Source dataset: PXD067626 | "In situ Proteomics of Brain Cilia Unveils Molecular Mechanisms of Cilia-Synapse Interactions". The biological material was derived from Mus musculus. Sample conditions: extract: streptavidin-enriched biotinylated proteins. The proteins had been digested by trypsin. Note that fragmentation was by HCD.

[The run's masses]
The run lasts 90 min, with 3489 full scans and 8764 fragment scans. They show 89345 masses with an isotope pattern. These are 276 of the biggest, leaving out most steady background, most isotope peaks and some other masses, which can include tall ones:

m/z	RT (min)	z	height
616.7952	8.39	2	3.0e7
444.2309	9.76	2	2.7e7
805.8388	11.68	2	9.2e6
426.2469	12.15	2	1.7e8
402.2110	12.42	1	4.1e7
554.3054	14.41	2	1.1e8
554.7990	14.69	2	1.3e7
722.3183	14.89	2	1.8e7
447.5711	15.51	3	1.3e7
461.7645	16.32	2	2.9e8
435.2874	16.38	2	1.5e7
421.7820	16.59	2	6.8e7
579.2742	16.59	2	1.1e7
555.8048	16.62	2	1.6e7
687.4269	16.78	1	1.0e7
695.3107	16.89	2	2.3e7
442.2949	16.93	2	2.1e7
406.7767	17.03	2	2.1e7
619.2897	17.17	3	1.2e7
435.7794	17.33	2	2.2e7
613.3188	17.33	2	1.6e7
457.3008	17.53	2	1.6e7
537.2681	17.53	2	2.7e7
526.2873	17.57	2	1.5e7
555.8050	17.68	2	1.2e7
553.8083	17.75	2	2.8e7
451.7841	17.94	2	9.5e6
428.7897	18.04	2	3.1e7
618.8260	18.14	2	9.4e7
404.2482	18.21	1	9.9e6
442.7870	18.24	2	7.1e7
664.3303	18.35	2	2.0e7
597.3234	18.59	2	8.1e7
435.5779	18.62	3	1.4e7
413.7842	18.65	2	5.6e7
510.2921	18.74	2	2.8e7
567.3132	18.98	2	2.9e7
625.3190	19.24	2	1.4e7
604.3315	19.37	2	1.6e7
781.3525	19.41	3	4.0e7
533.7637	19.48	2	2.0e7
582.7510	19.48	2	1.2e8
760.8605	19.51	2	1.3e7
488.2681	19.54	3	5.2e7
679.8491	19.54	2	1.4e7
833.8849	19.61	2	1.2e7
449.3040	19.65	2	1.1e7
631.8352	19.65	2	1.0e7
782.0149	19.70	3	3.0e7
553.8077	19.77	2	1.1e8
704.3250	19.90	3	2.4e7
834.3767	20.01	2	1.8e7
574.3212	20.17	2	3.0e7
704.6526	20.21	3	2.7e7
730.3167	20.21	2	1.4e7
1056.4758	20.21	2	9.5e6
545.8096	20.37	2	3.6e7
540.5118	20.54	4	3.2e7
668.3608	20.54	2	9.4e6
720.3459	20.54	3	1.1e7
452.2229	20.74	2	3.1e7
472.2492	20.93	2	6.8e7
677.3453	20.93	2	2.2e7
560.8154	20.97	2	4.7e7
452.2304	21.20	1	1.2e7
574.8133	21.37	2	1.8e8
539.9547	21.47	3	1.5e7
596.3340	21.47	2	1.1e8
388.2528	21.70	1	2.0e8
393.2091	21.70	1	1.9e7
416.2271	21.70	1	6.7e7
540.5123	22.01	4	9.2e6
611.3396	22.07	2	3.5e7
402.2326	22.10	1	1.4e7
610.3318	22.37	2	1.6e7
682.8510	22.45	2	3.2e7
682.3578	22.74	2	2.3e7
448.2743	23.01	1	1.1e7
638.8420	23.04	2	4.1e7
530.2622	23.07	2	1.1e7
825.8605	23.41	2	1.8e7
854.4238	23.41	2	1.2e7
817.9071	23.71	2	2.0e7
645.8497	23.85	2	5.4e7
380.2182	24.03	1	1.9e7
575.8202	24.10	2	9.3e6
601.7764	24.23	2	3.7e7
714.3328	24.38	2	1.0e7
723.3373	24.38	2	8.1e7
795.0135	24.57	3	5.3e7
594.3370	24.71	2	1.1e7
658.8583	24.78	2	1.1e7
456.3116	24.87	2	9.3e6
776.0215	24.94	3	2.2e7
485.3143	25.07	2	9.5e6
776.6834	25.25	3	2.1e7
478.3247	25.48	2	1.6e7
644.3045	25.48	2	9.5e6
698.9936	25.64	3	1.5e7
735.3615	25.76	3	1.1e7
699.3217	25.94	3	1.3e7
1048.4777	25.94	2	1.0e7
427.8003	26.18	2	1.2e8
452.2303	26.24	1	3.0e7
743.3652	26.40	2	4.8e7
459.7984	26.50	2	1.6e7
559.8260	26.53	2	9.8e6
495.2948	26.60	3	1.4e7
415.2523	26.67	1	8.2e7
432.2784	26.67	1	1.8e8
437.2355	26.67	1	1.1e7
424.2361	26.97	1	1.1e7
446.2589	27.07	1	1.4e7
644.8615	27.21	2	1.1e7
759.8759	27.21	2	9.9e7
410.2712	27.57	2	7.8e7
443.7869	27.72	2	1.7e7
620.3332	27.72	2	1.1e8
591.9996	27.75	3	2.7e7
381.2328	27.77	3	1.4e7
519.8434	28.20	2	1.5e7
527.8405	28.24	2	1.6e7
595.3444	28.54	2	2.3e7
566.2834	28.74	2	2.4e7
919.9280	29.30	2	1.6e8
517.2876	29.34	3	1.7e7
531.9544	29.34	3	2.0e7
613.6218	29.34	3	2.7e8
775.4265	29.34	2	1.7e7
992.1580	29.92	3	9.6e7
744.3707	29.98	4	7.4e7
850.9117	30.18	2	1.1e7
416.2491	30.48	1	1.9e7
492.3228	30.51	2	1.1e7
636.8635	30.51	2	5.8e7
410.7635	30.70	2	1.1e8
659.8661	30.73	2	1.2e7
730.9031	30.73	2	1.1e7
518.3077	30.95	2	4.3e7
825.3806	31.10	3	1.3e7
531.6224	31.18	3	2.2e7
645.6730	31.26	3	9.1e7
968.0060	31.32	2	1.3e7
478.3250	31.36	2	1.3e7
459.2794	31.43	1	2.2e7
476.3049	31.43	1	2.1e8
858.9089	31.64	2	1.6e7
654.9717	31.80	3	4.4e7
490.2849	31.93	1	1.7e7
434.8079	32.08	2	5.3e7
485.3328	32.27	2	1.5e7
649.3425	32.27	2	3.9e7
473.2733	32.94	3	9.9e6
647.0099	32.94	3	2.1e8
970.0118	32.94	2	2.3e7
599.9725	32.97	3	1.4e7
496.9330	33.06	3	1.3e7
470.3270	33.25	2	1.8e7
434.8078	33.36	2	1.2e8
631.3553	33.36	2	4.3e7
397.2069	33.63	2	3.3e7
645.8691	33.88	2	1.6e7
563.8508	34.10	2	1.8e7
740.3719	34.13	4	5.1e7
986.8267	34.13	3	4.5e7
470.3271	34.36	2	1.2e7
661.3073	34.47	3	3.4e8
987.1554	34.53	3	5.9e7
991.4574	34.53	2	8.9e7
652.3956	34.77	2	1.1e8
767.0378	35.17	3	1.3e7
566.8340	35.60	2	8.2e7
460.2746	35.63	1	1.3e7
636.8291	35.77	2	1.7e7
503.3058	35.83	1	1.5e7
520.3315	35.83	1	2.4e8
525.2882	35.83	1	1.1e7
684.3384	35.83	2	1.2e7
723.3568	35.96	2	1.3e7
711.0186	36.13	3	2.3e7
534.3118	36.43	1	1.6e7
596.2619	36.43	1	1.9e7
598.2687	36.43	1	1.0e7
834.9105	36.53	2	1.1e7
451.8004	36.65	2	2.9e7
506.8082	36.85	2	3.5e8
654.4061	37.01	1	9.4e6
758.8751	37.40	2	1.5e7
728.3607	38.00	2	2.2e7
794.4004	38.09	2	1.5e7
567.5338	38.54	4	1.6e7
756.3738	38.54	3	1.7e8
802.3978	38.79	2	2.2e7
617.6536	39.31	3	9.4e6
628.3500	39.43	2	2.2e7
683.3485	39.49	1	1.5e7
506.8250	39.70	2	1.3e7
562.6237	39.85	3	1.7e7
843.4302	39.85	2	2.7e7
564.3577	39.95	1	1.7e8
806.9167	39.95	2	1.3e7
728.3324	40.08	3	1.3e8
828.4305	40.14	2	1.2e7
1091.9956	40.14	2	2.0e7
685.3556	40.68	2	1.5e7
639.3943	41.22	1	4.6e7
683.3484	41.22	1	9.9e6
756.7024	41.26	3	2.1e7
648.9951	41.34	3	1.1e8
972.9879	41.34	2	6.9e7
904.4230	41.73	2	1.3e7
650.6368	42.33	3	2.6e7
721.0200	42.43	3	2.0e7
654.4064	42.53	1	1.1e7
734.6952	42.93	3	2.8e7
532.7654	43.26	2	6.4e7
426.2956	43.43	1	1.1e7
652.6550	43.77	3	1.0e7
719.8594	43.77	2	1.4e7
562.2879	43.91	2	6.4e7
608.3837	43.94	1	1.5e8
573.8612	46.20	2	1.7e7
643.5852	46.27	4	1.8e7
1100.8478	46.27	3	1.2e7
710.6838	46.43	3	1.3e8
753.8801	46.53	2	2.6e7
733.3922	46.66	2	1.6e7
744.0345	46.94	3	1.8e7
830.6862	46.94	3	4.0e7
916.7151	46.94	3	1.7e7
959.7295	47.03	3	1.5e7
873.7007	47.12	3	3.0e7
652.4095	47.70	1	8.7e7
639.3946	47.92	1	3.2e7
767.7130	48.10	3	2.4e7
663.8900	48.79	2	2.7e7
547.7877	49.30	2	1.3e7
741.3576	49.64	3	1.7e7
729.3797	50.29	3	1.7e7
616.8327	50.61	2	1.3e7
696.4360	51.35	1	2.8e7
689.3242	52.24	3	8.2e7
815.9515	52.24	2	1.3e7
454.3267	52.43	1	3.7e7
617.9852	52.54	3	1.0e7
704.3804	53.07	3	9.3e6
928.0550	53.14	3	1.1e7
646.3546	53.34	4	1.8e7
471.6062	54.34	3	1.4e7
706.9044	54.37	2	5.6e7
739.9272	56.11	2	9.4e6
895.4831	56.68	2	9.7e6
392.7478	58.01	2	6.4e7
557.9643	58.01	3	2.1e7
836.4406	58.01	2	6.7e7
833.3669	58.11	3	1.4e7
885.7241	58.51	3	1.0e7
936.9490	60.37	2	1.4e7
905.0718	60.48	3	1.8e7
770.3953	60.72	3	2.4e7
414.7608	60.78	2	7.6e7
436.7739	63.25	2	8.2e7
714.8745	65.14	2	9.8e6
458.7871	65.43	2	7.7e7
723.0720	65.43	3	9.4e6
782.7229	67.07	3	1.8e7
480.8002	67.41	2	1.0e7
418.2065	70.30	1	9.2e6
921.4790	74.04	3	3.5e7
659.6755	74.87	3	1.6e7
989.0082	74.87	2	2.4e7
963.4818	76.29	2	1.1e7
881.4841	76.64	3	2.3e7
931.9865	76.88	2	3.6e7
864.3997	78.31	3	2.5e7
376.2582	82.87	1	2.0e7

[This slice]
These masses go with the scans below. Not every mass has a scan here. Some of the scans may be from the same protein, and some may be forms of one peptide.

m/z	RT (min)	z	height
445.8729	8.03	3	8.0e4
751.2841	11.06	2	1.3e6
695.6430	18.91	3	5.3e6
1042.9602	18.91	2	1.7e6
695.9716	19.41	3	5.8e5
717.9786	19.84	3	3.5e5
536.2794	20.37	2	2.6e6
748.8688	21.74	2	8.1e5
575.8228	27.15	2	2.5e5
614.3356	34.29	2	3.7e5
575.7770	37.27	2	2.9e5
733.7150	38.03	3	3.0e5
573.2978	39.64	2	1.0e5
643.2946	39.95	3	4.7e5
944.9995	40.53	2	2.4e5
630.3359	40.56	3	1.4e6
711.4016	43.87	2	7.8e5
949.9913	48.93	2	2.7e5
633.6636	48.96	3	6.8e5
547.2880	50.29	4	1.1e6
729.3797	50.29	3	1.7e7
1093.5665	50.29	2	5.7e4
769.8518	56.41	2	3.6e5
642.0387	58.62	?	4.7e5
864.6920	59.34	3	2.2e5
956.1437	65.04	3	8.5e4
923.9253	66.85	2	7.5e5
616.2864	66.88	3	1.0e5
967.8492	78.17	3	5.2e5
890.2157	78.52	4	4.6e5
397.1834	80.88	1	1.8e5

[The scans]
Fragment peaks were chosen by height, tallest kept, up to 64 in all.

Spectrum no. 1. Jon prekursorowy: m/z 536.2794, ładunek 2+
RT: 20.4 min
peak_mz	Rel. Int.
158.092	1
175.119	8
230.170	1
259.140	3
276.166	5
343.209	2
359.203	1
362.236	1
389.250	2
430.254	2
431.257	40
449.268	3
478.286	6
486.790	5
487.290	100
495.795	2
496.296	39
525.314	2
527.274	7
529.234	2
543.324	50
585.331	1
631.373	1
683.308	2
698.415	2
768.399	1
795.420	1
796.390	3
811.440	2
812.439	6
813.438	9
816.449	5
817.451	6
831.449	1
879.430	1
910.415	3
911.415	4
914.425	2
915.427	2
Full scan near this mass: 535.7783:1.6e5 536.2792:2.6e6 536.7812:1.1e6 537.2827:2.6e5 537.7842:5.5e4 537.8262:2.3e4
Fragment matches: y1-NH3+ = 158.092 | y1+ = 175.119 | y2-NH3+ = 259.140 | y2+ = 276.166 | b1+ = 362.236 | y3+ = 389.250 | b2-H3PO4+ = 431.257 | parent-H3PO4++ = 487.290 | y5-H2O+ = 525.314 | parent-H2O++ = 527.274 | b2+ = 529.234 | y5+ = 543.324 | b4-H3PO4+ = 585.331 | b4+ = 683.308 | b5-H3PO4+ = 698.415 | a5+ = 768.399 | b5+ = 796.390 | b6-H2O+ = 879.430
Peptide call: (+304.21)-GS(+79.97)PGLTR, 0.99
From: PEX5-related protein (Pex5l, Q8C437)

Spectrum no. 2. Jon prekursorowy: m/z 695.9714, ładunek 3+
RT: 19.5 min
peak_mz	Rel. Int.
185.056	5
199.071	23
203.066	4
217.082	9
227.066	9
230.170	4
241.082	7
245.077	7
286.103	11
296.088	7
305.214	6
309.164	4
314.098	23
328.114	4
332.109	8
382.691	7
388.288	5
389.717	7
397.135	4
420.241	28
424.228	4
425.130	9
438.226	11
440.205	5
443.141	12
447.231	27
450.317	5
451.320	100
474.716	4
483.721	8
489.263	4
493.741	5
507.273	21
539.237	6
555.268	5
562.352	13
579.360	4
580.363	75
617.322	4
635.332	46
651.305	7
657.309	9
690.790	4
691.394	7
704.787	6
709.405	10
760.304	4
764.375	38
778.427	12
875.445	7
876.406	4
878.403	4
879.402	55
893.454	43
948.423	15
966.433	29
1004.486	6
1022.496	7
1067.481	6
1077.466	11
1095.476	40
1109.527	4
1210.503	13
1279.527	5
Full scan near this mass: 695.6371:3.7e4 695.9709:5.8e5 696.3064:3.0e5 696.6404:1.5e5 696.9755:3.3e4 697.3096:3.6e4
Fragment matches: internal DS-H2O = 185.056 | internal SE-H2O = 199.071 | internal DS = 203.066 | internal SE = 217.082 | internal ED-H2O = 227.066 | internal ED = 245.077 | cleaved tag = 305.214 | internal EDS-H2O = 314.098 | internal EDS = 332.109 | y4-H3PO4++ = 389.717 | b1+ = 420.241 | y5-H3PO4++ = 447.231 | y1+ = 451.320 | b2-H2O+ = 489.263 | b2+ = 507.273 | y7-H3PO4++ = 555.268 | y2-H2O+ = 562.352 | y2+ = 580.363 | b3-H2O+ = 617.322 | b3+ = 635.332 | y3-H2O+ = 691.394 | y3+ = 709.405 | b4+ = 764.375 | y4-H3PO4+ = 778.427 | y4+ = 876.406 | b5+ = 879.402 | y5-H3PO4+ = 893.454 | b6-H2O+ = 948.423 | b6+ = 966.433 | y6-H3PO4+ = 1022.496 | a7+ = 1067.481 | b7-H2O+ = 1077.466 | b7+ = 1095.476 | y7-H3PO4+ = 1109.527 | b8+ = 1210.503 | b9-H3PO4+ = 1279.527
Peptide call: (+304.21)-N(+0.98)SQEDSEDS(+79.97)EEK(+304.21), 0.90
From: Nuclear ubiquitous casein and cyclin-dependent kinase substrate 1 (Nucks1, Q80XU3)

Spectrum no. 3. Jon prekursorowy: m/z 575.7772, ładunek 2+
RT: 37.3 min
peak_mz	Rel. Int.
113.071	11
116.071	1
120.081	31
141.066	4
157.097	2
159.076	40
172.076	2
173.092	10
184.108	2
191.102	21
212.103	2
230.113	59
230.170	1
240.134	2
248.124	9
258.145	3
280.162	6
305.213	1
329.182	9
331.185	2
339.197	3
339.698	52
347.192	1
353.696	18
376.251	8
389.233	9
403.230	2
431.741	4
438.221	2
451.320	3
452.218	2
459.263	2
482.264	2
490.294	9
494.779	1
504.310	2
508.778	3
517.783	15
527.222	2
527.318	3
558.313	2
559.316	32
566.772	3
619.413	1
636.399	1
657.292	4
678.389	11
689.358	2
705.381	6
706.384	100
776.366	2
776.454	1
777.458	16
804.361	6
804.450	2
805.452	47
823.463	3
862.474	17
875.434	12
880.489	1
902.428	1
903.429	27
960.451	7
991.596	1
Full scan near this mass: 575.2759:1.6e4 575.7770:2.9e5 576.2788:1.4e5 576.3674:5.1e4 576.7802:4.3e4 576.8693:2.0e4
Fragment matches: immonium F = 120.081 | internal GT-H2O = 141.066 | internal VG = 157.097 | internal GT = 159.076 | y2-H2O+ = 173.092 | y2+ = 191.102 | y3-H2O+ = 230.113 | internal VGT-H2O = 240.134 | y3+ = 248.124 | internal VGT = 258.145 | cleaved tag = 305.213 | y4-H2O+ = 329.182 | y4+ = 347.192 | b1+ = 376.251 | b2+ = 490.294 | b3-H3PO4+ = 559.316 | parent-H2O++ = 566.772 | b3+ = 657.292 | b4-H3PO4+ = 706.384 | a4+ = 776.366 | b4+ = 804.361 | b5-H3PO4+ = 805.452 | b6-H3PO4+ = 862.474 | a5+ = 875.434 | b5+ = 903.429 | b6+ = 960.451
Peptide call: (+304.21)-ANS(+79.97)FVGTA, 0.99
From: 3-phosphoinositide-dependent protein kinase 1 (Pdpk1, Q9Z2A0)

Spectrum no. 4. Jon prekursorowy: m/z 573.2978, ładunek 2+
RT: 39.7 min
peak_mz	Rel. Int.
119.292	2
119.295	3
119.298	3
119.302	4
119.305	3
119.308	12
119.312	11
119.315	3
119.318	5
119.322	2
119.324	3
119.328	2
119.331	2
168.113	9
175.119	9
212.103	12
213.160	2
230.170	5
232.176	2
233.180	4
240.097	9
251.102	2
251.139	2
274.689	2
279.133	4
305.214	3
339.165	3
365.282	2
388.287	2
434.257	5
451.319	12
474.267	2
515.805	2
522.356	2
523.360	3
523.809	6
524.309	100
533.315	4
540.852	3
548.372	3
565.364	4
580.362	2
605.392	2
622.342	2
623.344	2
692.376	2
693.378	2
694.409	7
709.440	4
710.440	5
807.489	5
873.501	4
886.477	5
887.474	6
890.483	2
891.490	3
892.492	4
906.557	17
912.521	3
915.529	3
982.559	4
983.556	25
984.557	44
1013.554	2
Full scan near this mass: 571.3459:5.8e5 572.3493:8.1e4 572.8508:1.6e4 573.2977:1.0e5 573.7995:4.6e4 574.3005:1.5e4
Fragment matches: nothing assigned
Peptide call: unassigned

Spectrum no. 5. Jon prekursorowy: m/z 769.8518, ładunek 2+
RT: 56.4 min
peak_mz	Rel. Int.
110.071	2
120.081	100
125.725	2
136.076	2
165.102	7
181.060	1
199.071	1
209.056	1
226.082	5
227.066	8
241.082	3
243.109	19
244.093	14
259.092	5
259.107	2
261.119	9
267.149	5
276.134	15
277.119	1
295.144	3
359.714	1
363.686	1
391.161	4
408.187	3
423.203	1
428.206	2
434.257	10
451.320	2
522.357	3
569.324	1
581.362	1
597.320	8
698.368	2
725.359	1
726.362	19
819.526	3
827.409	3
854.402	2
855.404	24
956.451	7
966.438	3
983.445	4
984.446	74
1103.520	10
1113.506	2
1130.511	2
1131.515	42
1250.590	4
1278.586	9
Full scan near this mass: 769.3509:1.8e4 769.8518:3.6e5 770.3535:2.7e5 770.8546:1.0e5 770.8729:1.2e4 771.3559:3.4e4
Fragment matches: immonium F = 120.081 | immonium Y = 136.076 | internal EE-H2O = 241.082 | y2-H2O+ = 243.109 | y2-NH3+ = 244.093 | internal EE = 259.092 | internal EF-H2O = 259.107 | y2+ = 261.119 | internal FF-CO = 267.149 | internal FQ = 276.134 | internal EF = 277.119 | internal FF = 295.144 | y3-NH3+ = 391.161 | y3+ = 408.187 | internal FFQ = 423.203 | b1+ = 434.257 | a2+ = 569.324 | b2+ = 597.320 | a3+ = 698.368 | b3+ = 726.362 | a4+ = 827.409 | b4+ = 855.404 | a5+ = 956.451 | b5-H2O+ = 966.438 | b5+ = 984.446 | a6+ = 1103.520 | b6-H2O+ = 1113.506 | b6+ = 1131.515 | a7+ = 1250.590 | b7+ = 1278.586
Peptide call: (+304.21)-EYEEEFFQN, 0.99
From: Dynamin-like GTPase OPA1, mitochondrial (Opa1, P58281)

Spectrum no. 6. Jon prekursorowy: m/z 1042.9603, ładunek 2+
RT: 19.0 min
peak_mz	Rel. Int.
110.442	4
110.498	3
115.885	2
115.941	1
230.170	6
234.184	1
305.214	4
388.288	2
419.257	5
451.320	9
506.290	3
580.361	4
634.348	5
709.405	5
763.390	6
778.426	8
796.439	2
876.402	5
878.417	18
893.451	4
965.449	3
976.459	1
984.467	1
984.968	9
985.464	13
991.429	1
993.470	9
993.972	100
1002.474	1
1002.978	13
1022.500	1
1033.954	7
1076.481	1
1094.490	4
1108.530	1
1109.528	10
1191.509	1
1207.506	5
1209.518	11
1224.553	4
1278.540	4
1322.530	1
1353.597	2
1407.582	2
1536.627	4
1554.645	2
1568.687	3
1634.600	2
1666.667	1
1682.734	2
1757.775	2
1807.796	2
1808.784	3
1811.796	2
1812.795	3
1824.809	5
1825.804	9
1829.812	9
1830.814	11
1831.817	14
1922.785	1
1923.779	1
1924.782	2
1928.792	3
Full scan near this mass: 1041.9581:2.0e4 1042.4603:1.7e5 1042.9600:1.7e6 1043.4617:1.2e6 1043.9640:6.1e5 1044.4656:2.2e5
Relative to scan 2, this peptide measures about 0.99 Da lighter. The peaks in common include scan 2's y1+, y2+, y3+ and y4+. Shifted by that mass: scan 2's b1+ to 419.257, b2+ to 506.290, b3+ to 634.348, b4+ to 763.390, b5+ to 878.417.
Fragment matches: cleaved tag = 305.214 | b1+ = 419.257 | y1+ = 451.320 | b2+ = 506.290 | y2+ = 580.361 | b3+ = 634.348 | y3+ = 709.405 | b4+ = 763.390 | y4-H3PO4+ = 778.426 | y4+ = 876.402 | b5+ = 878.417 | y5-H3PO4+ = 893.451 | b6+ = 965.449 | y5+ = 991.429 | parent-H3PO4++ = 993.972 | y6-H3PO4+ = 1022.500 | parent-H2O++ = 1033.954 | b7-H2O+ = 1076.481 | b7+ = 1094.490 | y7-H3PO4+ = 1109.528 | b8-H2O+ = 1191.509 | y7+ = 1207.506 | b8+ = 1209.518 | y8-H3PO4+ = 1224.553 | b9-H3PO4+ = 1278.540 | y8+ = 1322.530 | y9-H3PO4+ = 1353.597 | b10-H3PO4+ = 1407.582 | b11-H3PO4+ = 1536.627 | y11-H3PO4+ = 1568.687 | b11+ = 1634.600 | y11+ = 1666.667
Peptide call: (+304.21)-NSQEDSEDS(+79.97)EEK(+304.21), 0.99
From: Nuclear ubiquitous casein and cyclin-dependent kinase substrate 1 (Nucks1, Q80XU3)

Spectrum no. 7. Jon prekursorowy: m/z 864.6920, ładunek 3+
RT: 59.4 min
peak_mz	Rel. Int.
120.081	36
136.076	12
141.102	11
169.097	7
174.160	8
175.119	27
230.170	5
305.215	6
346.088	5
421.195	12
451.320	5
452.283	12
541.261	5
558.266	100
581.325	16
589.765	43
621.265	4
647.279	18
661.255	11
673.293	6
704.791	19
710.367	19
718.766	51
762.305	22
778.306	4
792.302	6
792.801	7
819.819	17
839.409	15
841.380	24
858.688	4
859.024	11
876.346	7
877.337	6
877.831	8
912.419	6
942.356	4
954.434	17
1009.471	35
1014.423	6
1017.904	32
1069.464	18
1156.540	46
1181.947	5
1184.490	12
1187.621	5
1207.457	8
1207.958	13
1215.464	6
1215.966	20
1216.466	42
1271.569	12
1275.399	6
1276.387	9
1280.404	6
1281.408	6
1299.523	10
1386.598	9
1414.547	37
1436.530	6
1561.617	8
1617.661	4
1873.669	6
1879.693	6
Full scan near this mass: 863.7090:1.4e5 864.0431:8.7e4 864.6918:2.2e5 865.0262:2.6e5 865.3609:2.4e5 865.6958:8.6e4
Fragment matches: immonium F = 120.081 | immonium Y = 136.076 | internal PA-CO = 141.102 | internal PA = 169.097 | y1+ = 175.119 | cleaved tag = 305.215 | internal DDD = 346.088 | y7++ = 421.195 | b1+ = 452.283 | y4+ = 558.266 | b2+ = 581.325 | y11++ = 647.279 | y5+ = 673.293 | y12++ = 704.791 | b3+ = 710.367 | y13++ = 762.305 | y14++ = 819.819 | b4+ = 839.409 | y7+ = 841.380 | parent-H2O+++ = 858.688 | parent-NH3+++ = 859.024 | y15++ = 877.337 | y15++ M+1 = 877.831 | y8+ = 912.419 | b5+ = 954.434 | y9+ = 1009.471 | b6+ = 1069.464 | y10+ = 1156.540 | b7+ = 1184.490 | b8+ = 1299.523 | b9+ = 1436.530
Peptide call: (+304.21)-FEEEDDDDDFPAPADGYYR + a sodium ion in place of a proton (+21.982 Da) (site open), 0.90
From: Synaptic vesicle glycoprotein 2A (Sv2a, Q9JIS5)

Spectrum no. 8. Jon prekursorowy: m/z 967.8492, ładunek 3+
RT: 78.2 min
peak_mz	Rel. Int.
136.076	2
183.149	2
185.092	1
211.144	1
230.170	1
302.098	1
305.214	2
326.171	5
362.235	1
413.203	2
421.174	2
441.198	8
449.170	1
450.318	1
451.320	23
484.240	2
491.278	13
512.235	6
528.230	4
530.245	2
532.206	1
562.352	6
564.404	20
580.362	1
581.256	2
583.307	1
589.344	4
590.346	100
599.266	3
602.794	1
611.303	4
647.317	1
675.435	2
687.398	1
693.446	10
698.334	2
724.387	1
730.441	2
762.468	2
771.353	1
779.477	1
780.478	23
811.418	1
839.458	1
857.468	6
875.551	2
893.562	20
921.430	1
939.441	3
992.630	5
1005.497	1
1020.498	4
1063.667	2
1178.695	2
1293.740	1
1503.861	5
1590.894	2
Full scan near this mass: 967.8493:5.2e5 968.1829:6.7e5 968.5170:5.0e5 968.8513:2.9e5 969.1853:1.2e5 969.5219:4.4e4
Fragment matches: internal PL-CO = 183.149 | internal SP = 185.092 | internal PL = 211.144 | internal DDA = 302.098 | cleaved tag = 305.214 | internal EVP = 326.171 | b1+ = 362.235 | internal SPLD = 413.203 | internal PLDD = 441.198 | internal VPC(+47.98)T = 449.170 | y1+ = 451.320 | b2+ = 491.278 | internal PLDDA = 512.235 | a3+ = 562.352 | y2+ = 564.404 | b3+ = 590.346 | internal PLDDAV = 611.303 | y3-H2O+ = 675.435 | b4+ = 687.398 | y3+ = 693.446 | y4-H2O+ = 762.468 | y4+ = 780.478 | y5-H2O+ = 875.551 | y5+ = 893.562 | b6-H2O+ = 921.430 | b6+ = 939.441 | y6+ = 992.630 | b7-H2O+ = 1020.498 | y7+ = 1063.667 | y8+ = 1178.695 | y11+ = 1503.861 | y12+ = 1590.894
Peptide call: (+304.21)-GEVPC(+47.98)TVTTASPLDDAVLSELK(+304.21), 0.90
From: ATP synthase peripheral stalk subunit OSCP, mitochondrial (Atp5po, Q9DB20)

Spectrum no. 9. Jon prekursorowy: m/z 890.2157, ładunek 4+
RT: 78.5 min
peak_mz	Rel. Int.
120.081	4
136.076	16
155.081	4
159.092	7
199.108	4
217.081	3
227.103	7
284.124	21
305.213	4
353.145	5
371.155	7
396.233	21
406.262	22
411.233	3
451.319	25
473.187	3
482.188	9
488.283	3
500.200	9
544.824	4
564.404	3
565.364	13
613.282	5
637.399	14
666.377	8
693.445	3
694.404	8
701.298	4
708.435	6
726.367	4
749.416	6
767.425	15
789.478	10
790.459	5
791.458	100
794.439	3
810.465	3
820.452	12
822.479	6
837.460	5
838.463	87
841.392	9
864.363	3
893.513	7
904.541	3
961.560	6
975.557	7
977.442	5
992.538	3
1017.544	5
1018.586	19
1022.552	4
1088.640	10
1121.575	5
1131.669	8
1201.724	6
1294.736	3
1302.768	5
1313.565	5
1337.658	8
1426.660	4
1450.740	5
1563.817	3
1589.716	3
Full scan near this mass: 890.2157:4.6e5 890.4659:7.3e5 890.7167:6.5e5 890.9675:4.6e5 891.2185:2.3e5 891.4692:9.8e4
Fragment matches: immonium Y = 136.076 | internal PG = 155.081 | internal PE-CO = 199.108 | internal ES = 217.081 | internal PE = 227.103 | internal PGE = 284.124 | cleaved tag = 305.213 | internal PGES = 371.155 | y4++ = 396.233 | b1+ = 406.262 | y1+ = 451.319 | internal LDDE = 473.187 | internal PGESE = 500.200 | y2+ = 565.364 | internal PGESEI = 613.282 | b3+ = 666.377 | y3+ = 694.404 | b4-H2O+ = 749.416 | b4+ = 767.425 | y4+ = 791.458 | a5+ = 810.465 | b5-H2O+ = 820.452 | b5+ = 838.463 | y5+ = 904.541 | y6+ = 961.560 | b7+ = 992.538 | y7+ = 1018.586 | b8+ = 1121.575 | y8+ = 1131.669 | y9+ = 1294.736 | b10+ = 1337.658 | b11+ = 1450.740 | b12+ = 1563.817
Peptide call: (+304.21)-TPYTAPGESEILDLDDELYLGGLPENK(+304.21), 0.99
From: Neurexin-1 (Nrxn1, Q9CS84)

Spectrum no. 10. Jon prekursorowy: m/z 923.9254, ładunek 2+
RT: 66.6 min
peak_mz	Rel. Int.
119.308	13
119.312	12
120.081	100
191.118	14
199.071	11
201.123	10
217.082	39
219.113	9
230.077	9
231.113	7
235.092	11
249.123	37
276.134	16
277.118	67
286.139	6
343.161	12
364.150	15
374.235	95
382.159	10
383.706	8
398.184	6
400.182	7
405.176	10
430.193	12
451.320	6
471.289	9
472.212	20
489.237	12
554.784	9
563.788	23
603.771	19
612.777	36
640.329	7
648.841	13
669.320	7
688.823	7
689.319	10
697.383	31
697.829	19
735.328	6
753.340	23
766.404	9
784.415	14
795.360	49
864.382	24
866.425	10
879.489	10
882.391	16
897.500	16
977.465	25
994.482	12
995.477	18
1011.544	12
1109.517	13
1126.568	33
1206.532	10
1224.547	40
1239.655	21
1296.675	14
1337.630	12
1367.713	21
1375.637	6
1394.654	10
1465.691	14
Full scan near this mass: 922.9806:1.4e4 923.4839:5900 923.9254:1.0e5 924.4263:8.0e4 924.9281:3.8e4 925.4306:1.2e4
Fragment matches: immonium F = 120.081 | internal AF-CO = 191.118 | internal SL = 201.123 | y2-H2O+ = 217.082 | internal AF = 219.113 | internal ND = 230.077 | y2+ = 235.092 | internal FE-CO = 249.123 | internal GAF = 276.134 | internal FE = 277.118 | internal DLG = 286.139 | internal LND = 343.161 | y3-H2O+ = 364.150 | y3+ = 382.159 | internal NDLG = 400.182 | internal GAFE = 405.176 | internal SLND = 430.193 | b2-H3PO4+ = 471.289 | b1+ = 472.212 | b4-H3PO4+ = 697.383 | b5-H3PO4+ = 784.415 | b4+ = 795.360 | b5-H2O+ = 864.382 | b5+ = 882.391 | b6-H3PO4+ = 897.500 | b6-H2O+ = 977.465 | b6+ = 995.477 | b7-H3PO4+ = 1011.544 | b7+ = 1109.517 | b8-H3PO4+ = 1126.568 | b8-H2O+ = 1206.532 | b8+ = 1224.547 | b9-H3PO4+ = 1239.655 | b10-H3PO4+ = 1296.675 | b9+ = 1337.630 | b11-H3PO4+ = 1367.713 | y13+ = 1375.637 | b10+ = 1394.654 | b11+ = 1465.691
Peptide call: (+304.21)-S(+79.97)PPESLNDLGAFES, 0.99
From: Syndetin (Vps50, Q8CI71)

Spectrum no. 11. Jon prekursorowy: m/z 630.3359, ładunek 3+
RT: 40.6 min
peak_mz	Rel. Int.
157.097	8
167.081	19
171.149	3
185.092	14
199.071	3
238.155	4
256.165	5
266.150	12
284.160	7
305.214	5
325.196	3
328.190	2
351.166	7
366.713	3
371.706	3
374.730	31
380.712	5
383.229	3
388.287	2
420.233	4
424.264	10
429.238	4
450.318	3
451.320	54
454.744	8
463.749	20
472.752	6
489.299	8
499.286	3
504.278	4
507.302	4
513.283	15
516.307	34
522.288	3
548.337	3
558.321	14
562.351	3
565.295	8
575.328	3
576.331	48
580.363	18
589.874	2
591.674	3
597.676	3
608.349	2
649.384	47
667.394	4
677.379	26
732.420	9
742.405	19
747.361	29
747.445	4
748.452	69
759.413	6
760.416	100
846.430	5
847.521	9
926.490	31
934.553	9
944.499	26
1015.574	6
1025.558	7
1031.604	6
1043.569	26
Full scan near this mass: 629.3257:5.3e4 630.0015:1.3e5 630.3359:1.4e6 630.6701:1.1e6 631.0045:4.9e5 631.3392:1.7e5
Fragment matches: internal SP-CO = 157.097 | internal SP-H2O = 167.081 | internal SP = 185.092 | internal PSV-H2O = 266.150 | internal PSV = 284.160 | cleaved tag = 305.214 | y3-H3PO4++ = 325.196 | y4-H3PO4++ = 374.730 | internal PSVV = 383.229 | y5-H3PO4++ = 424.264 | y1+ = 451.320 | b2+ = 489.299 | y7-H3PO4++ = 516.307 | a3+ = 548.337 | b3-H2O+ = 558.321 | y2-H2O+ = 562.351 | y7++ = 565.295 | b3+ = 576.331 | y2+ = 580.363 | parent-H3PO4+++ = 597.676 | y9-H3PO4++ = 608.349 | y3-H3PO4+ = 649.384 | a5+ = 732.420 | b5-H2O+ = 742.405 | y3+ = 747.361 | y4-H3PO4+ = 748.452 | b5+ = 760.416 | y4+ = 846.430 | y5-H3PO4+ = 847.521 | b7-H2O+ = 926.490 | y6-H3PO4+ = 934.553 | b7+ = 944.499 | a8+ = 1015.574 | b8-H2O+ = 1025.558 | y7-H3PO4+ = 1031.604 | b8+ = 1043.569
Peptide call: (+304.21)-PSSPSPSVVS(+79.97)EK(+304.21), 0.99
From: Calcium-dependent secretion activator 1 (Cadps, Q80TJ1)

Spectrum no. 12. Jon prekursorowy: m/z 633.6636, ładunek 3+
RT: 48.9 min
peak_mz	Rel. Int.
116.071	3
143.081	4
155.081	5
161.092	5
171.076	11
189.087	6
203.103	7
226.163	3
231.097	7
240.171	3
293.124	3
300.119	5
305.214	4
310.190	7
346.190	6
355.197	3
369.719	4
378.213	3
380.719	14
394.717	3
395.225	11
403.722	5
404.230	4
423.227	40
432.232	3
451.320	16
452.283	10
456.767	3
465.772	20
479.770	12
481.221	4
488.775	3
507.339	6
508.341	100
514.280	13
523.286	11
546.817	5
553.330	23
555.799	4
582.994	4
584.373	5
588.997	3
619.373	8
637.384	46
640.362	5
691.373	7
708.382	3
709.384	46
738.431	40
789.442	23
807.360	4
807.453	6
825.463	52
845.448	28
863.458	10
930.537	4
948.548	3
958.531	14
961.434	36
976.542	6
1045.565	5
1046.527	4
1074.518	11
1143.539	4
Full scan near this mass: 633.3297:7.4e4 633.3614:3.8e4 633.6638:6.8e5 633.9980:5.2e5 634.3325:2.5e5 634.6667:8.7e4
Fragment matches: internal PG = 155.081 | internal TS-CO = 161.092 | internal TS-H2O = 171.076 | internal TS = 189.087 | internal TE-CO = 203.103 | y1++ = 226.163 | internal TE = 231.097 | cleaved tag = 305.214 | y3-H2O++ = 310.190 | internal PGLS = 355.197 | y4++ = 369.719 | y5-H2O++ = 404.230 | y1+ = 451.320 | b1+ = 452.283 | y2+ = 508.341 | y8++ = 546.817 | b2+ = 553.330 | y3-H2O+ = 619.373 | y3+ = 637.384 | b3+ = 640.362 | b4-H3PO4+ = 709.384 | y4+ = 738.431 | b4+ = 807.360 | y5-H2O+ = 807.453 | y5+ = 825.463 | b6-H3PO4+ = 863.458 | b6+ = 961.434 | b7-H3PO4+ = 976.542 | a7+ = 1046.527 | b7+ = 1074.518 | b8-H2O+ = 1143.539
Peptide call: (+304.21)-FTSS(+79.97)PGLSTEGK(+304.21), 0.98
From: a variant or close relative of Peripheral plasma membrane protein CASK (Cask, O70589)

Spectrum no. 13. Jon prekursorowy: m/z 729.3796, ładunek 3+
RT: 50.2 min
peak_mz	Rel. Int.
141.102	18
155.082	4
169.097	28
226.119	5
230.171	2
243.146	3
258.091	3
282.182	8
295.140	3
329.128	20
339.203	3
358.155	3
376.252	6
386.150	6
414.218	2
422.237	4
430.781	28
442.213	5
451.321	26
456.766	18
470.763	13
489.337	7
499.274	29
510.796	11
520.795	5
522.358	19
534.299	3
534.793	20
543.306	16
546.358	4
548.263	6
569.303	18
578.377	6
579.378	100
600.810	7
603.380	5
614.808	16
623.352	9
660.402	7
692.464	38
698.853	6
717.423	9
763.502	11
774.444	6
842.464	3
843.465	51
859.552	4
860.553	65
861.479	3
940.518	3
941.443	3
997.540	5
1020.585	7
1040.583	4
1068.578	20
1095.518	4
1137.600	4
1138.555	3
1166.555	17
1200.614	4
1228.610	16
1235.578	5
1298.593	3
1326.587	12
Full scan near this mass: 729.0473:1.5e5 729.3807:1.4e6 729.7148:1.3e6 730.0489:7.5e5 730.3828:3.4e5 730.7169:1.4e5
Fragment matches: internal PA-CO = 141.102 | internal PG = 155.082 | internal PA = 169.097 | internal PGA = 226.119 | internal C(+57.02)P = 258.091 | internal PAL = 282.182 | internal AC(+57.02)P = 329.128 | internal PALG = 339.203 | b1+ = 376.252 | internal PGAC(+57.02) = 386.150 | y6++ = 430.781 | internal C(+57.02)PAL = 442.213 | y1+ = 451.321 | b2+ = 489.337 | y7++ = 510.796 | y2+ = 522.358 | b3+ = 546.358 | y3+ = 579.378 | b4+ = 603.380 | y10++ = 623.352 | b5+ = 660.402 | y4+ = 692.464 | b6+ = 717.423 | y5+ = 763.502 | b7+ = 774.444 | b8-H3PO4+ = 843.465 | y6+ = 860.553 | b9-H3PO4+ = 940.518 | b8+ = 941.443 | b10-H3PO4+ = 997.540 | y7+ = 1020.585 | b11-H3PO4+ = 1068.578 | b10+ = 1095.518 | a11+ = 1138.555 | b11+ = 1166.555 | b12-H3PO4+ = 1228.610 | a12+ = 1298.593 | b12+ = 1326.587
Peptide call: (+304.21)-ALGGGGGS(+79.97)PGAC(+57.02)PALGAK(+304.21), 0.99
From: Reticulon-3 (Rtn3, Q9ES97)

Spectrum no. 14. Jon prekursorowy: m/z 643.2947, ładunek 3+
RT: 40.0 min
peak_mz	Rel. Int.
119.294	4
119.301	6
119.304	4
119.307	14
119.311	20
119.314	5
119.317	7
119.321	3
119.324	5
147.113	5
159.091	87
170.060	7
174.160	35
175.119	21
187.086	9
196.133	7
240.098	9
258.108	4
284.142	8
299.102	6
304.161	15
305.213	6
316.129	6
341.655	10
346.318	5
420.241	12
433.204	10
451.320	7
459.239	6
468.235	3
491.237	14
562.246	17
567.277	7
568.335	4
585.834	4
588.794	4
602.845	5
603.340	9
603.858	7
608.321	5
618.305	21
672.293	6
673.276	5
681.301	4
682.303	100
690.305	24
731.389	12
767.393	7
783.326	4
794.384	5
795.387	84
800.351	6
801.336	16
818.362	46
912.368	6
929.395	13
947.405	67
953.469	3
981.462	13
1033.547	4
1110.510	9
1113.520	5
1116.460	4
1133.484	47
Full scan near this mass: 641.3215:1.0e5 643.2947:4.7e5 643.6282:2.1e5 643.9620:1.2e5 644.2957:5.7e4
Fragment matches: immonium W = 159.091 | y1+ = 175.119 | internal EQ-H2O = 240.098 | internal EQ = 258.108 | y2+ = 304.161 | cleaved tag = 305.213 | internal WE = 316.129 | b1+ = 420.241 | y3+ = 433.204 | y4+ = 562.246 | b2+ = 567.277 | b3-CH4SO+ = 618.305 | y5-H2O+ = 672.293 | y5-NH3+ = 673.276 | y10++ = 681.301 | b3+ = 682.303 | y5+ = 690.305 | b4-CH4SO+ = 731.389 | a4+ = 767.393 | b4+ = 795.387 | y6-H2O+ = 800.351 | y6-NH3+ = 801.336 | y6+ = 818.362 | y7-H2O+ = 929.395 | y7+ = 947.405 | a5+ = 953.469 | b5+ = 981.462 | b6+ = 1110.510 | y8-NH3+ = 1116.460 | y8+ = 1133.484
Peptide call: (+304.21)-DM(+15.99)DLWEQQEEER, 0.99
From: Eukaryotic translation initiation factor 3 subunit A (Eif3a, P23116)

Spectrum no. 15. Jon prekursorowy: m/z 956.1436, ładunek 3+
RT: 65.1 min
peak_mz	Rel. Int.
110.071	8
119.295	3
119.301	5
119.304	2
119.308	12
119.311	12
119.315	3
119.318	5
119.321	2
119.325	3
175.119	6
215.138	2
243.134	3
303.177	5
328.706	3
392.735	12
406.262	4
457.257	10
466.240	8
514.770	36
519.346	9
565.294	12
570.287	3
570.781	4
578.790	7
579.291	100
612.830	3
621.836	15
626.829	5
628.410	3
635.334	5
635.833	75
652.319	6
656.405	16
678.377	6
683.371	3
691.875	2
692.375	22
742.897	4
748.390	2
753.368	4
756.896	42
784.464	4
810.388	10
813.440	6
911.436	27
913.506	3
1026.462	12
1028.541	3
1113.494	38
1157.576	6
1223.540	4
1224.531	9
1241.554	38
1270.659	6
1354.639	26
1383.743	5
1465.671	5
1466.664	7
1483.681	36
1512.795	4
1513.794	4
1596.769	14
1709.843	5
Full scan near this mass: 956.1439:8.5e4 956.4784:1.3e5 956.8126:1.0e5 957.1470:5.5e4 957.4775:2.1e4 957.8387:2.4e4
Fragment matches: immonium H = 110.071 | y1+ = 175.119 | internal EL-CO = 215.138 | internal EL = 243.134 | y2+ = 303.177 | b3++ = 328.706 | b4++ = 392.735 | b1+ = 406.262 | b5++ = 457.257 | y3+ = 466.240 | b6++ = 514.770 | b2+ = 519.346 | b7-H2O++ = 570.287 | b7-NH3++ = 570.781 | b7++ = 579.291 | b8-H2O++ = 626.829 | a3+ = 628.410 | b8++ = 635.833 | y4+ = 652.319 | b3+ = 656.405 | b9-H2O++ = 683.371 | b9++ = 692.375 | b10-NH3++ = 748.390 | y5+ = 753.368 | b10++ = 756.896 | b4+ = 784.464 | y6+ = 810.388 | b11++ = 813.440 | y7+ = 911.436 | b5+ = 913.506 | y8+ = 1026.462 | b6+ = 1028.541 | y9+ = 1113.494 | b7+ = 1157.576 | y10-H2O+ = 1223.540 | y10-NH3+ = 1224.531 | y10+ = 1241.554 | b8+ = 1270.659 | y11+ = 1354.639 | b9+ = 1383.743 | y12-H2O+ = 1465.671 | y12-NH3+ = 1466.664 | y12+ = 1483.681 | b10+ = 1512.795 | b10+ M+1 = 1513.794 | y13+ = 1596.769 | y14+ = 1709.843
Peptide call: (+304.21)-TIHQEDELIEIQSDTGTWYQR, 0.99
From: Synaptic vesicle glycoprotein 2A (Sv2a, Q9JIS5)

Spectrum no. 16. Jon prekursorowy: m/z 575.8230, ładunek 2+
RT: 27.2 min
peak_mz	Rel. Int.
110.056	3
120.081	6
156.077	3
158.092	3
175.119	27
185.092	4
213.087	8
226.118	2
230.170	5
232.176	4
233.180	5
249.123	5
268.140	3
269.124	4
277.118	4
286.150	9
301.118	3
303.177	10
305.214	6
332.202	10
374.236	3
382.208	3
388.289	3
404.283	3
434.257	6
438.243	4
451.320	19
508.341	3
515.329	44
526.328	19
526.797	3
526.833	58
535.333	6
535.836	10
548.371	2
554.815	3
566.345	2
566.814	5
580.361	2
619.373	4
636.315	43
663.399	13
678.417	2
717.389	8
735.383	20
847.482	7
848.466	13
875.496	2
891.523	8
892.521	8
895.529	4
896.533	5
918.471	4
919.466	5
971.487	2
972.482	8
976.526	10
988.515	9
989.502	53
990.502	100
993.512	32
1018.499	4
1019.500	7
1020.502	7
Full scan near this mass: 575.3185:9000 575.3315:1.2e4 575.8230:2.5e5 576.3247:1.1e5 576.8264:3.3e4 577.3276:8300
Fragment matches: y1-NH3+ = 158.092 | y1+ = 175.119 | y2-NH3+ = 286.150 | y2+ = 303.177 | cleaved tag = 305.214 | b1+ = 434.257 | y4+ = 515.329 | parent-H2O++ = 566.814 | b3+ = 636.315 | y6+ = 717.389 | b4+ = 735.383 | b5+ = 848.466 | b6+ = 976.526
Peptide call: (+304.21)-ESDVLQR, 0.90
From: Peripheral plasma membrane protein CASK (Cask, O70589) (or a close relative)

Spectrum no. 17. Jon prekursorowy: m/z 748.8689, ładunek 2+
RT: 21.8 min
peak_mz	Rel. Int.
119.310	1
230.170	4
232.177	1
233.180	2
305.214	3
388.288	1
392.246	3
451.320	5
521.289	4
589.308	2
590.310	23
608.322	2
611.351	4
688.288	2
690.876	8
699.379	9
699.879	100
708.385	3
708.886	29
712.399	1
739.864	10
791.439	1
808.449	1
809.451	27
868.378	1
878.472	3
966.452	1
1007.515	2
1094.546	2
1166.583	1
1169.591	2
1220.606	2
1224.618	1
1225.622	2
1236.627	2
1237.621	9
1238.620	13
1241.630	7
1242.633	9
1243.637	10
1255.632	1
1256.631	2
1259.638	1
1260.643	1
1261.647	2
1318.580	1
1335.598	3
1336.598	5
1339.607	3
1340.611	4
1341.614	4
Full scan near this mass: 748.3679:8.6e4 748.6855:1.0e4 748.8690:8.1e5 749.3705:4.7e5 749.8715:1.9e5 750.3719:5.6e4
Fragment matches: cleaved tag = 305.214 | b1+ = 392.246 | y1+ = 451.320 | b2+ = 521.289 | b3-H3PO4+ = 590.310 | y2+ = 611.351 | b3+ = 688.288 | parent-H3PO4++ = 699.879 | y3+ = 712.399 | parent-H2O++ = 739.864 | y4-H2O+ = 791.439 | y4+ = 809.451 | b5-H2O+ = 868.378 | y5-H3PO4+ = 878.472 | y6-H3PO4+ = 1007.515
Peptide call: (+304.21)-SES(+79.97)PTC(+57.02)K(+304.21), 0.99
From: FXYD domain-containing ion transport regulator 7 (Fxyd7, P59648)

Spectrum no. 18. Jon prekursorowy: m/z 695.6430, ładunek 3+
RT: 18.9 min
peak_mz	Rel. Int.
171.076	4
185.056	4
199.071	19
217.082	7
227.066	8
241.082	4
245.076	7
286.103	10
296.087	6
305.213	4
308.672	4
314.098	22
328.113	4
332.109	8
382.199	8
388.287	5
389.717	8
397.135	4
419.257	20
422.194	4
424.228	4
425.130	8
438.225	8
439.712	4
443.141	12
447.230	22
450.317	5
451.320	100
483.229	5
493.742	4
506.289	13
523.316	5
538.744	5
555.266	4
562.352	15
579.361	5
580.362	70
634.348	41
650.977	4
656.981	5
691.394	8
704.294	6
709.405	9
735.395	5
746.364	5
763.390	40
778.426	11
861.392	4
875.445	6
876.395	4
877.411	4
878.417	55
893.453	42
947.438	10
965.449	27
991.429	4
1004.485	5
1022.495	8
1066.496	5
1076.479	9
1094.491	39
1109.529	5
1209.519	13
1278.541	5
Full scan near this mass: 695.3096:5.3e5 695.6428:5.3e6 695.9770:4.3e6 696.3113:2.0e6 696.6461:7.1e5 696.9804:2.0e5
Same neutral mass as scan 6, at another charge and at about the same time. Shared peaks include that scan's b6+, b7+, b8+, y1+, y2+, y3+, y4+ and y5+.
Fragment matches: internal SE-H2O = 199.071 | internal SE = 217.082 | internal ED-H2O = 227.066 | internal ED = 245.076 | cleaved tag = 305.213 | internal EDS-H2O = 314.098 | internal EDS = 332.109 | y4-H3PO4++ = 389.717 | b1+ = 419.257 | y5-H3PO4++ = 447.230 | y1+ = 451.320 | b2+ = 506.289 | y7-H3PO4++ = 555.266 | y2-H2O+ = 562.352 | y2+ = 580.362 | b3+ = 634.348 | y3-H2O+ = 691.394 | y3+ = 709.405 | a4+ = 735.395 | b4-NH3+ = 746.364 | b4+ = 763.390 | y4-H3PO4+ = 778.426 | b5-NH3+ = 861.392 | y4+ = 876.395 | b5+ = 878.417 | y5-H3PO4+ = 893.453 | b6-H2O+ = 947.438 | b6+ = 965.449 | y5+ = 991.429 | y6-H3PO4+ = 1022.495 | a7+ = 1066.496 | b7-H2O+ = 1076.479 | b7+ = 1094.491 | y7-H3PO4+ = 1109.529 | b8+ = 1209.519 | b9-H3PO4+ = 1278.541
Peptide call: (+304.21)-NSQEDSEDS(+79.97)EEK(+304.21), 0.99
From: Nuclear ubiquitous casein and cyclin-dependent kinase substrate 1 (Nucks1, Q80XU3)

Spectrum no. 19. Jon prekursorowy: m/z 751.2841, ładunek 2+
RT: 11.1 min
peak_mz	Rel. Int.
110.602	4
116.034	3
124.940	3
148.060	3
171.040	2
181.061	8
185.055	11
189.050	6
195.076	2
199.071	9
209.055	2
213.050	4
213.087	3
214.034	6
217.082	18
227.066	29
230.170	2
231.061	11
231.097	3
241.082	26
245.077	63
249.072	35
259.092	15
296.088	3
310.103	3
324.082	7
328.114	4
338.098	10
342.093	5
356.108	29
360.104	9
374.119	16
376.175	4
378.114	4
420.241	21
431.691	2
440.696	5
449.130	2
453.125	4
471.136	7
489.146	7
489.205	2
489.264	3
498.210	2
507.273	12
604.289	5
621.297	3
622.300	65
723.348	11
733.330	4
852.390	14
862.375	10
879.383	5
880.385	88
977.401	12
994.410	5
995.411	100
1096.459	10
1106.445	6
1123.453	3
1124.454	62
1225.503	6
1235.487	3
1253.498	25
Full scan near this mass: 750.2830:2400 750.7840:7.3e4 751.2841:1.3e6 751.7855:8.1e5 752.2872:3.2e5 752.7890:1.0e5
Fragment matches: y1-H2O+ = 116.034 | internal DE-CO = 217.082 | internal DE-H2O = 227.066 | y2-H2O+ = 231.061 | internal EE-CO = 231.097 | internal EE-H2O = 241.082 | internal DE = 245.077 | y2+ = 249.072 | internal EE = 259.092 | internal DEE-H2O = 356.108 | y3-H2O+ = 360.104 | internal DEE = 374.119 | y3+ = 378.114 | b1+ = 420.241 | y4-H2O+ = 489.146 | b2-H2O+ = 489.264 | b2+ = 507.273 | b3-H2O+ = 604.289 | b3+ = 622.300 | b4-H2O+ = 733.330 | a5+ = 852.390 | b5-H2O+ = 862.375 | b5+ = 880.385 | b6-H2O+ = 977.401 | b6+ = 995.411 | a7+ = 1096.459 | b7-H2O+ = 1106.445 | b7+ = 1124.454 | a8+ = 1225.503 | b8-H2O+ = 1235.487 | b8+ = 1253.498
Peptide call: (+304.21)-DSDEEDEEDD, 0.99
From: Calcium-dependent secretion activator 1 (Cadps, Q80TJ1)

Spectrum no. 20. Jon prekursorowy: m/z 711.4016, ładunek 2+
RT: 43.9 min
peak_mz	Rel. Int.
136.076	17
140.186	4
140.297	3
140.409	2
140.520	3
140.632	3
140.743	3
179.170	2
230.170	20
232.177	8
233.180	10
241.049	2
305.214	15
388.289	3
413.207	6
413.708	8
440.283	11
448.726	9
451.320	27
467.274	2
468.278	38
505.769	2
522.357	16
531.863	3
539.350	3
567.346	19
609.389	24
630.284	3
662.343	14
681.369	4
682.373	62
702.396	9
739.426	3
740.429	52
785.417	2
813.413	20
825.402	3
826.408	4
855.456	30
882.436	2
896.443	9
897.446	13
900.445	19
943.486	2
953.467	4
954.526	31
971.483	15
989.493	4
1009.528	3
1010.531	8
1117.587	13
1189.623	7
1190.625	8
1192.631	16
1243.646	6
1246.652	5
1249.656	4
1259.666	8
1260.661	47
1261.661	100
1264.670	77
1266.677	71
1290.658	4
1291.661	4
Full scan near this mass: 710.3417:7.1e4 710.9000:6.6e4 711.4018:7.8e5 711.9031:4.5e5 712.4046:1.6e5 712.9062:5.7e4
Fragment matches: immonium Y = 136.076 | cleaved tag = 305.214 | a1+ = 440.283 | y1+ = 451.320 | b1+ = 468.278 | y2+ = 522.357 | a2+ = 539.350 | b2+ = 567.346 | y3+ = 609.389 | b3+ = 682.373 | parent-H2O++ = 702.396 | y4+ = 740.429 | a4+ = 785.417 | b4+ = 813.413 | y5+ = 855.456 | b5-H2O+ = 882.436 | b5+ = 900.445 | a6+ = 943.486 | b6-H2O+ = 953.467 | y6+ = 954.526 | b6+ = 971.483
Peptide call: (+304.21)-YVDMSAK(+304.21), 0.99
From: ATP synthase peripheral stalk subunit OSCP, mitochondrial (Atp5po, Q9DB20)

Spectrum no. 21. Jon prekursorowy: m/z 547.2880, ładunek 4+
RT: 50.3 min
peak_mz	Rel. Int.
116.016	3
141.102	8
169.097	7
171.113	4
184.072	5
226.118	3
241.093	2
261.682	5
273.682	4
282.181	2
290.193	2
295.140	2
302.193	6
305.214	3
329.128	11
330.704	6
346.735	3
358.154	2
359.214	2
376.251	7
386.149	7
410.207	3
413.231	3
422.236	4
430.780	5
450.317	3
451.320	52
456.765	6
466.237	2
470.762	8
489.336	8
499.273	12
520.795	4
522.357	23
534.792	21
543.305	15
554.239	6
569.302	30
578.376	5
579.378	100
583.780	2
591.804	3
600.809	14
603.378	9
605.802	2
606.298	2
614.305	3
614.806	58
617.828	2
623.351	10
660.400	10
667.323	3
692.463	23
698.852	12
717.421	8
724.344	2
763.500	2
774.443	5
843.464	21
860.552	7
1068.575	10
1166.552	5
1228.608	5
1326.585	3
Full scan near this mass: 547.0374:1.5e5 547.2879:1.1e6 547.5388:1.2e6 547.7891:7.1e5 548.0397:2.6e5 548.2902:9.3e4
Same neutral mass as scan 13, in a different charge state and at about the same time. The peaks in common include that scan's y1+, y2+, y3+, y4+, y5+, y6+, y6++ and y10++.
Fragment matches: internal PA-CO = 141.102 | internal PA = 169.097 | internal LG = 171.113 | internal PGA = 226.118 | y2++ = 261.682 | internal PAL = 282.181 | y3++ = 290.193 | cleaved tag = 305.214 | internal AC(+57.02)P = 329.128 | y4++ = 346.735 | b1+ = 376.251 | internal PGAC(+57.02) = 386.149 | y6++ = 430.780 | y1+ = 451.320 | b2+ = 489.336 | y2+ = 522.357 | internal PGAC(+57.02)PA = 554.239 | y3+ = 579.378 | b4+ = 603.378 | y10++ = 623.351 | b5+ = 660.400 | y4+ = 692.463 | b6+ = 717.421 | y5+ = 763.500 | b7+ = 774.443 | b8-H3PO4+ = 843.464 | y6+ = 860.552 | b11-H3PO4+ = 1068.575 | b11+ = 1166.552 | b12-H3PO4+ = 1228.608 | b12+ = 1326.585
Peptide call: (+304.21)-ALGGGGGS(+79.97)PGAC(+57.02)PALGAK(+304.21), 0.99
From: Reticulon-3 (Rtn3, Q9ES97)

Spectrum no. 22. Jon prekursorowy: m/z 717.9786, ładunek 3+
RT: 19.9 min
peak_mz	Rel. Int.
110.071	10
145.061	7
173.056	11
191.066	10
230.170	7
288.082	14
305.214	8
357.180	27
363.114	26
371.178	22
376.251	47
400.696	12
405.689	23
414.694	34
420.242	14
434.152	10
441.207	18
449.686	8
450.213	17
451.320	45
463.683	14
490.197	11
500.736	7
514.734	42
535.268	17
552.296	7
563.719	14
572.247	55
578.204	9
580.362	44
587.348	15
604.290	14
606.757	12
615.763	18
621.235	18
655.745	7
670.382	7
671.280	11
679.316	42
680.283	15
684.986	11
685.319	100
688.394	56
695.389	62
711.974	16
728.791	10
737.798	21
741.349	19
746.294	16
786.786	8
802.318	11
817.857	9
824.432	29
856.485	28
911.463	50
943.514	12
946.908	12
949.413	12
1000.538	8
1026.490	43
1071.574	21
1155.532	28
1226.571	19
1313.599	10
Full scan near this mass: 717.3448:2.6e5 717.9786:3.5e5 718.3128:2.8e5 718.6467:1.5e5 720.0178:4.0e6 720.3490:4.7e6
Fragment matches: immonium H = 110.071 | cleaved tag = 305.214 | b4-H3PO4++ = 371.178 | b5-H3PO4++ = 414.694 | b1+ = 420.242 | b6-H3PO4++ = 450.213 | y1+ = 451.320 | b5++ = 463.683 | b6-H2O++ = 490.197 | b7-H3PO4++ = 514.734 | b2+ = 535.268 | b7++ = 563.719 | b8-H3PO4++ = 572.247 | y2+ = 580.362 | b3-H3PO4+ = 604.290 | b9-H3PO4++ = 615.763 | b8++ = 621.235 | b9-H2O++ = 655.745 | b10-H3PO4++ = 680.283 | parent-H3PO4+++ = 685.319 | y3+ = 695.389 | parent-H2O+++ = 711.974 | b11-H3PO4++ = 737.798 | b4-H3PO4+ = 741.349 | b11++ = 786.786 | b12-H3PO4++ = 802.318 | y12-H3PO4++ = 817.857 | y4+ = 824.432 | y5+ = 911.463 | y6+ = 1026.490 | y7+ = 1155.532 | y8+ = 1226.571 | y9+ = 1313.599
Peptide call: (+304.21)-DDS(+79.97)HSAEDSEDEK(+304.21), 0.99
From: Nuclear ubiquitous casein and cyclin-dependent kinase substrate 1 (Nucks1, Q80XU3)

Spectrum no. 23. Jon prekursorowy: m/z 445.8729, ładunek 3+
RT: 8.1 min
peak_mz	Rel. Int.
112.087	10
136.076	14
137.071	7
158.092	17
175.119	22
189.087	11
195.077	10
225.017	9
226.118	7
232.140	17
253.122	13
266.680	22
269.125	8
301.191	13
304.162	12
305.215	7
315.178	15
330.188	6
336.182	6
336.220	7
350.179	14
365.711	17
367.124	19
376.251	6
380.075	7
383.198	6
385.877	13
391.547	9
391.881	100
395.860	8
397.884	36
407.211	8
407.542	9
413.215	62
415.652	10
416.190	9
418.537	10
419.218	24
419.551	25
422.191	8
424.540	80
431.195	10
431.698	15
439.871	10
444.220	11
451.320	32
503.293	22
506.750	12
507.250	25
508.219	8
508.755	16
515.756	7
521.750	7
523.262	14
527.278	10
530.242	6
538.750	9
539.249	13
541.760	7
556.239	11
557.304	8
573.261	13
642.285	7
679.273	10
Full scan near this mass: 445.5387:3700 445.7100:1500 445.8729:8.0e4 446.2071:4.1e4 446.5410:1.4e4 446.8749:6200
Fragment matches: immonium R-NH3 = 112.087 | y1-NH3+ = 158.092 | y1+ = 175.119 | y2+ = 232.140 | b2++ = 266.680 | b3-H3PO4++ = 301.191 | cleaved tag = 305.215 | y3-CH4SO+ = 315.178 | b3++ = 350.179 | b4-H3PO4++ = 365.711 | b1+ = 376.251 | parent-H3PO4+++ = 413.215 | parent-CH4SO+++ = 424.540 | y7-H3PO4++ = 431.698 | parent-H2O+++ = 439.871 | y4-CH4SO+ = 444.220 | y4+ = 508.219 | y5-CH4SO+ = 573.261
Peptide call: (+304.21)-ARS(+79.97)EEM(+15.99)GR, 0.99
From: Ubiquitin carboxyl-terminal hydrolase 8 (Usp8, Q80U87)

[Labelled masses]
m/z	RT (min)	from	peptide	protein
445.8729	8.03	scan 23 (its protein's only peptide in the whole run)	(+304.21)-ARS(+79.97)EEM(+15.99)GR	Usp8 (rests on one peptide)
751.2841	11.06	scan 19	(+304.21)-DSDEEDEEDD	Cadps
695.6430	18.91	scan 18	(+304.21)-NSQEDSEDS(+79.97)EEK(+304.21)	Nucks1
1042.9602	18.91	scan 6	(+304.21)-NSQEDSEDS(+79.97)EEK(+304.21)	Nucks1
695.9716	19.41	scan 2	(+304.21)-N(+0.98)SQEDSEDS(+79.97)EEK(+304.21)	Nucks1
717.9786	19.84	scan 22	(+304.21)-DDS(+79.97)HSAEDSEDEK(+304.21)	Nucks1
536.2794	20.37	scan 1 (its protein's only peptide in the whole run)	(+304.21)-GS(+79.97)PGLTR	Pex5l (rests on one peptide)
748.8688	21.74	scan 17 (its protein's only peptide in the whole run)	(+304.21)-SES(+79.97)PTC(+57.02)K(+304.21)	Fxyd7 (rests on one peptide)
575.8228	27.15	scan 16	(+304.21)-ESDVLQR	Cask (or a close relative)
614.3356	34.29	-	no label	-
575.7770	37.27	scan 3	(+304.21)-ANS(+79.97)FVGTA	Pdpk1
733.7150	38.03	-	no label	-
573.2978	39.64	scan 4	no label	-
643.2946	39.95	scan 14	(+304.21)-DM(+15.99)DLWEQQEEER	Eif3a
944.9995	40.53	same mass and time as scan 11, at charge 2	(+304.21)-PSSPSPSVVS(+79.97)EK(+304.21)	Cadps
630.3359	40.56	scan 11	(+304.21)-PSSPSPSVVS(+79.97)EK(+304.21)	Cadps
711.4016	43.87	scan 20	(+304.21)-YVDMSAK(+304.21)	Atp5po
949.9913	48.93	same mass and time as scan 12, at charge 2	(+304.21)-FTSS(+79.97)PGLSTEGK(+304.21)	a variant or close relative of Cask
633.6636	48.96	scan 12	(+304.21)-FTSS(+79.97)PGLSTEGK(+304.21)	a variant or close relative of Cask
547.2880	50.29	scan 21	(+304.21)-ALGGGGGS(+79.97)PGAC(+57.02)PALGAK(+304.21)	Rtn3
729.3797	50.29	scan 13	(+304.21)-ALGGGGGS(+79.97)PGAC(+57.02)PALGAK(+304.21)	Rtn3
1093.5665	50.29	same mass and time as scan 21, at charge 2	(+304.21)-ALGGGGGS(+79.97)PGAC(+57.02)PALGAK(+304.21)	Rtn3
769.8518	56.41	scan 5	(+304.21)-EYEEEFFQN	Opa1
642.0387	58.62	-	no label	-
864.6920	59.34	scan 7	(+304.21)-FEEEDDDDDFPAPADGYYR + a sodium ion in place of a proton (+21.982 Da) (site open)	Sv2a
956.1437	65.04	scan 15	(+304.21)-TIHQEDELIEIQSDTGTWYQR	Sv2a
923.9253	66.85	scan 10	(+304.21)-S(+79.97)PPESLNDLGAFES	Vps50
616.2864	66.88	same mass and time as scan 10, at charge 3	(+304.21)-S(+79.97)PPESLNDLGAFES	Vps50
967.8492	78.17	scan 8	(+304.21)-GEVPC(+47.98)TVTTASPLDDAVLSELK(+304.21)	Atp5po
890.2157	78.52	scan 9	(+304.21)-TPYTAPGESEILDLDDELYLGGLPENK(+304.21)	Nrxn1
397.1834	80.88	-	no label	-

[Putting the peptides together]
- Scans 2, 6, 18 and 22: 2 peptides of Nuclear ubiquitous casein and cyclin-dependent kinase substrate 1 (Nucks1, Q80XU3). These scans cover residues 53-64 and 71-83 of its 234 residues.
- Scans 7 and 15: 2 peptides of Synaptic vesicle glycoprotein 2A (Sv2a, Q9JIS5). These scans cover residues 49-67 and 399-419 of its 742 residues.
- Scans 8 and 20: 2 peptides of ATP synthase peripheral stalk subunit OSCP, mitochondrial (Atp5po, Q9DB20). These scans cover residues 137-158 and 193-199 of its 213 residues.
- Scans 11 and 19: 2 peptides of Calcium-dependent secretion activator 1 (Cadps, Q80TJ1). These scans cover residues 87-98 and 1346-1355 of its 1355 residues.
- Scans 12 and 16: 2 peptides of Peripheral plasma membrane protein CASK (Cask, O70589) or of its close relatives.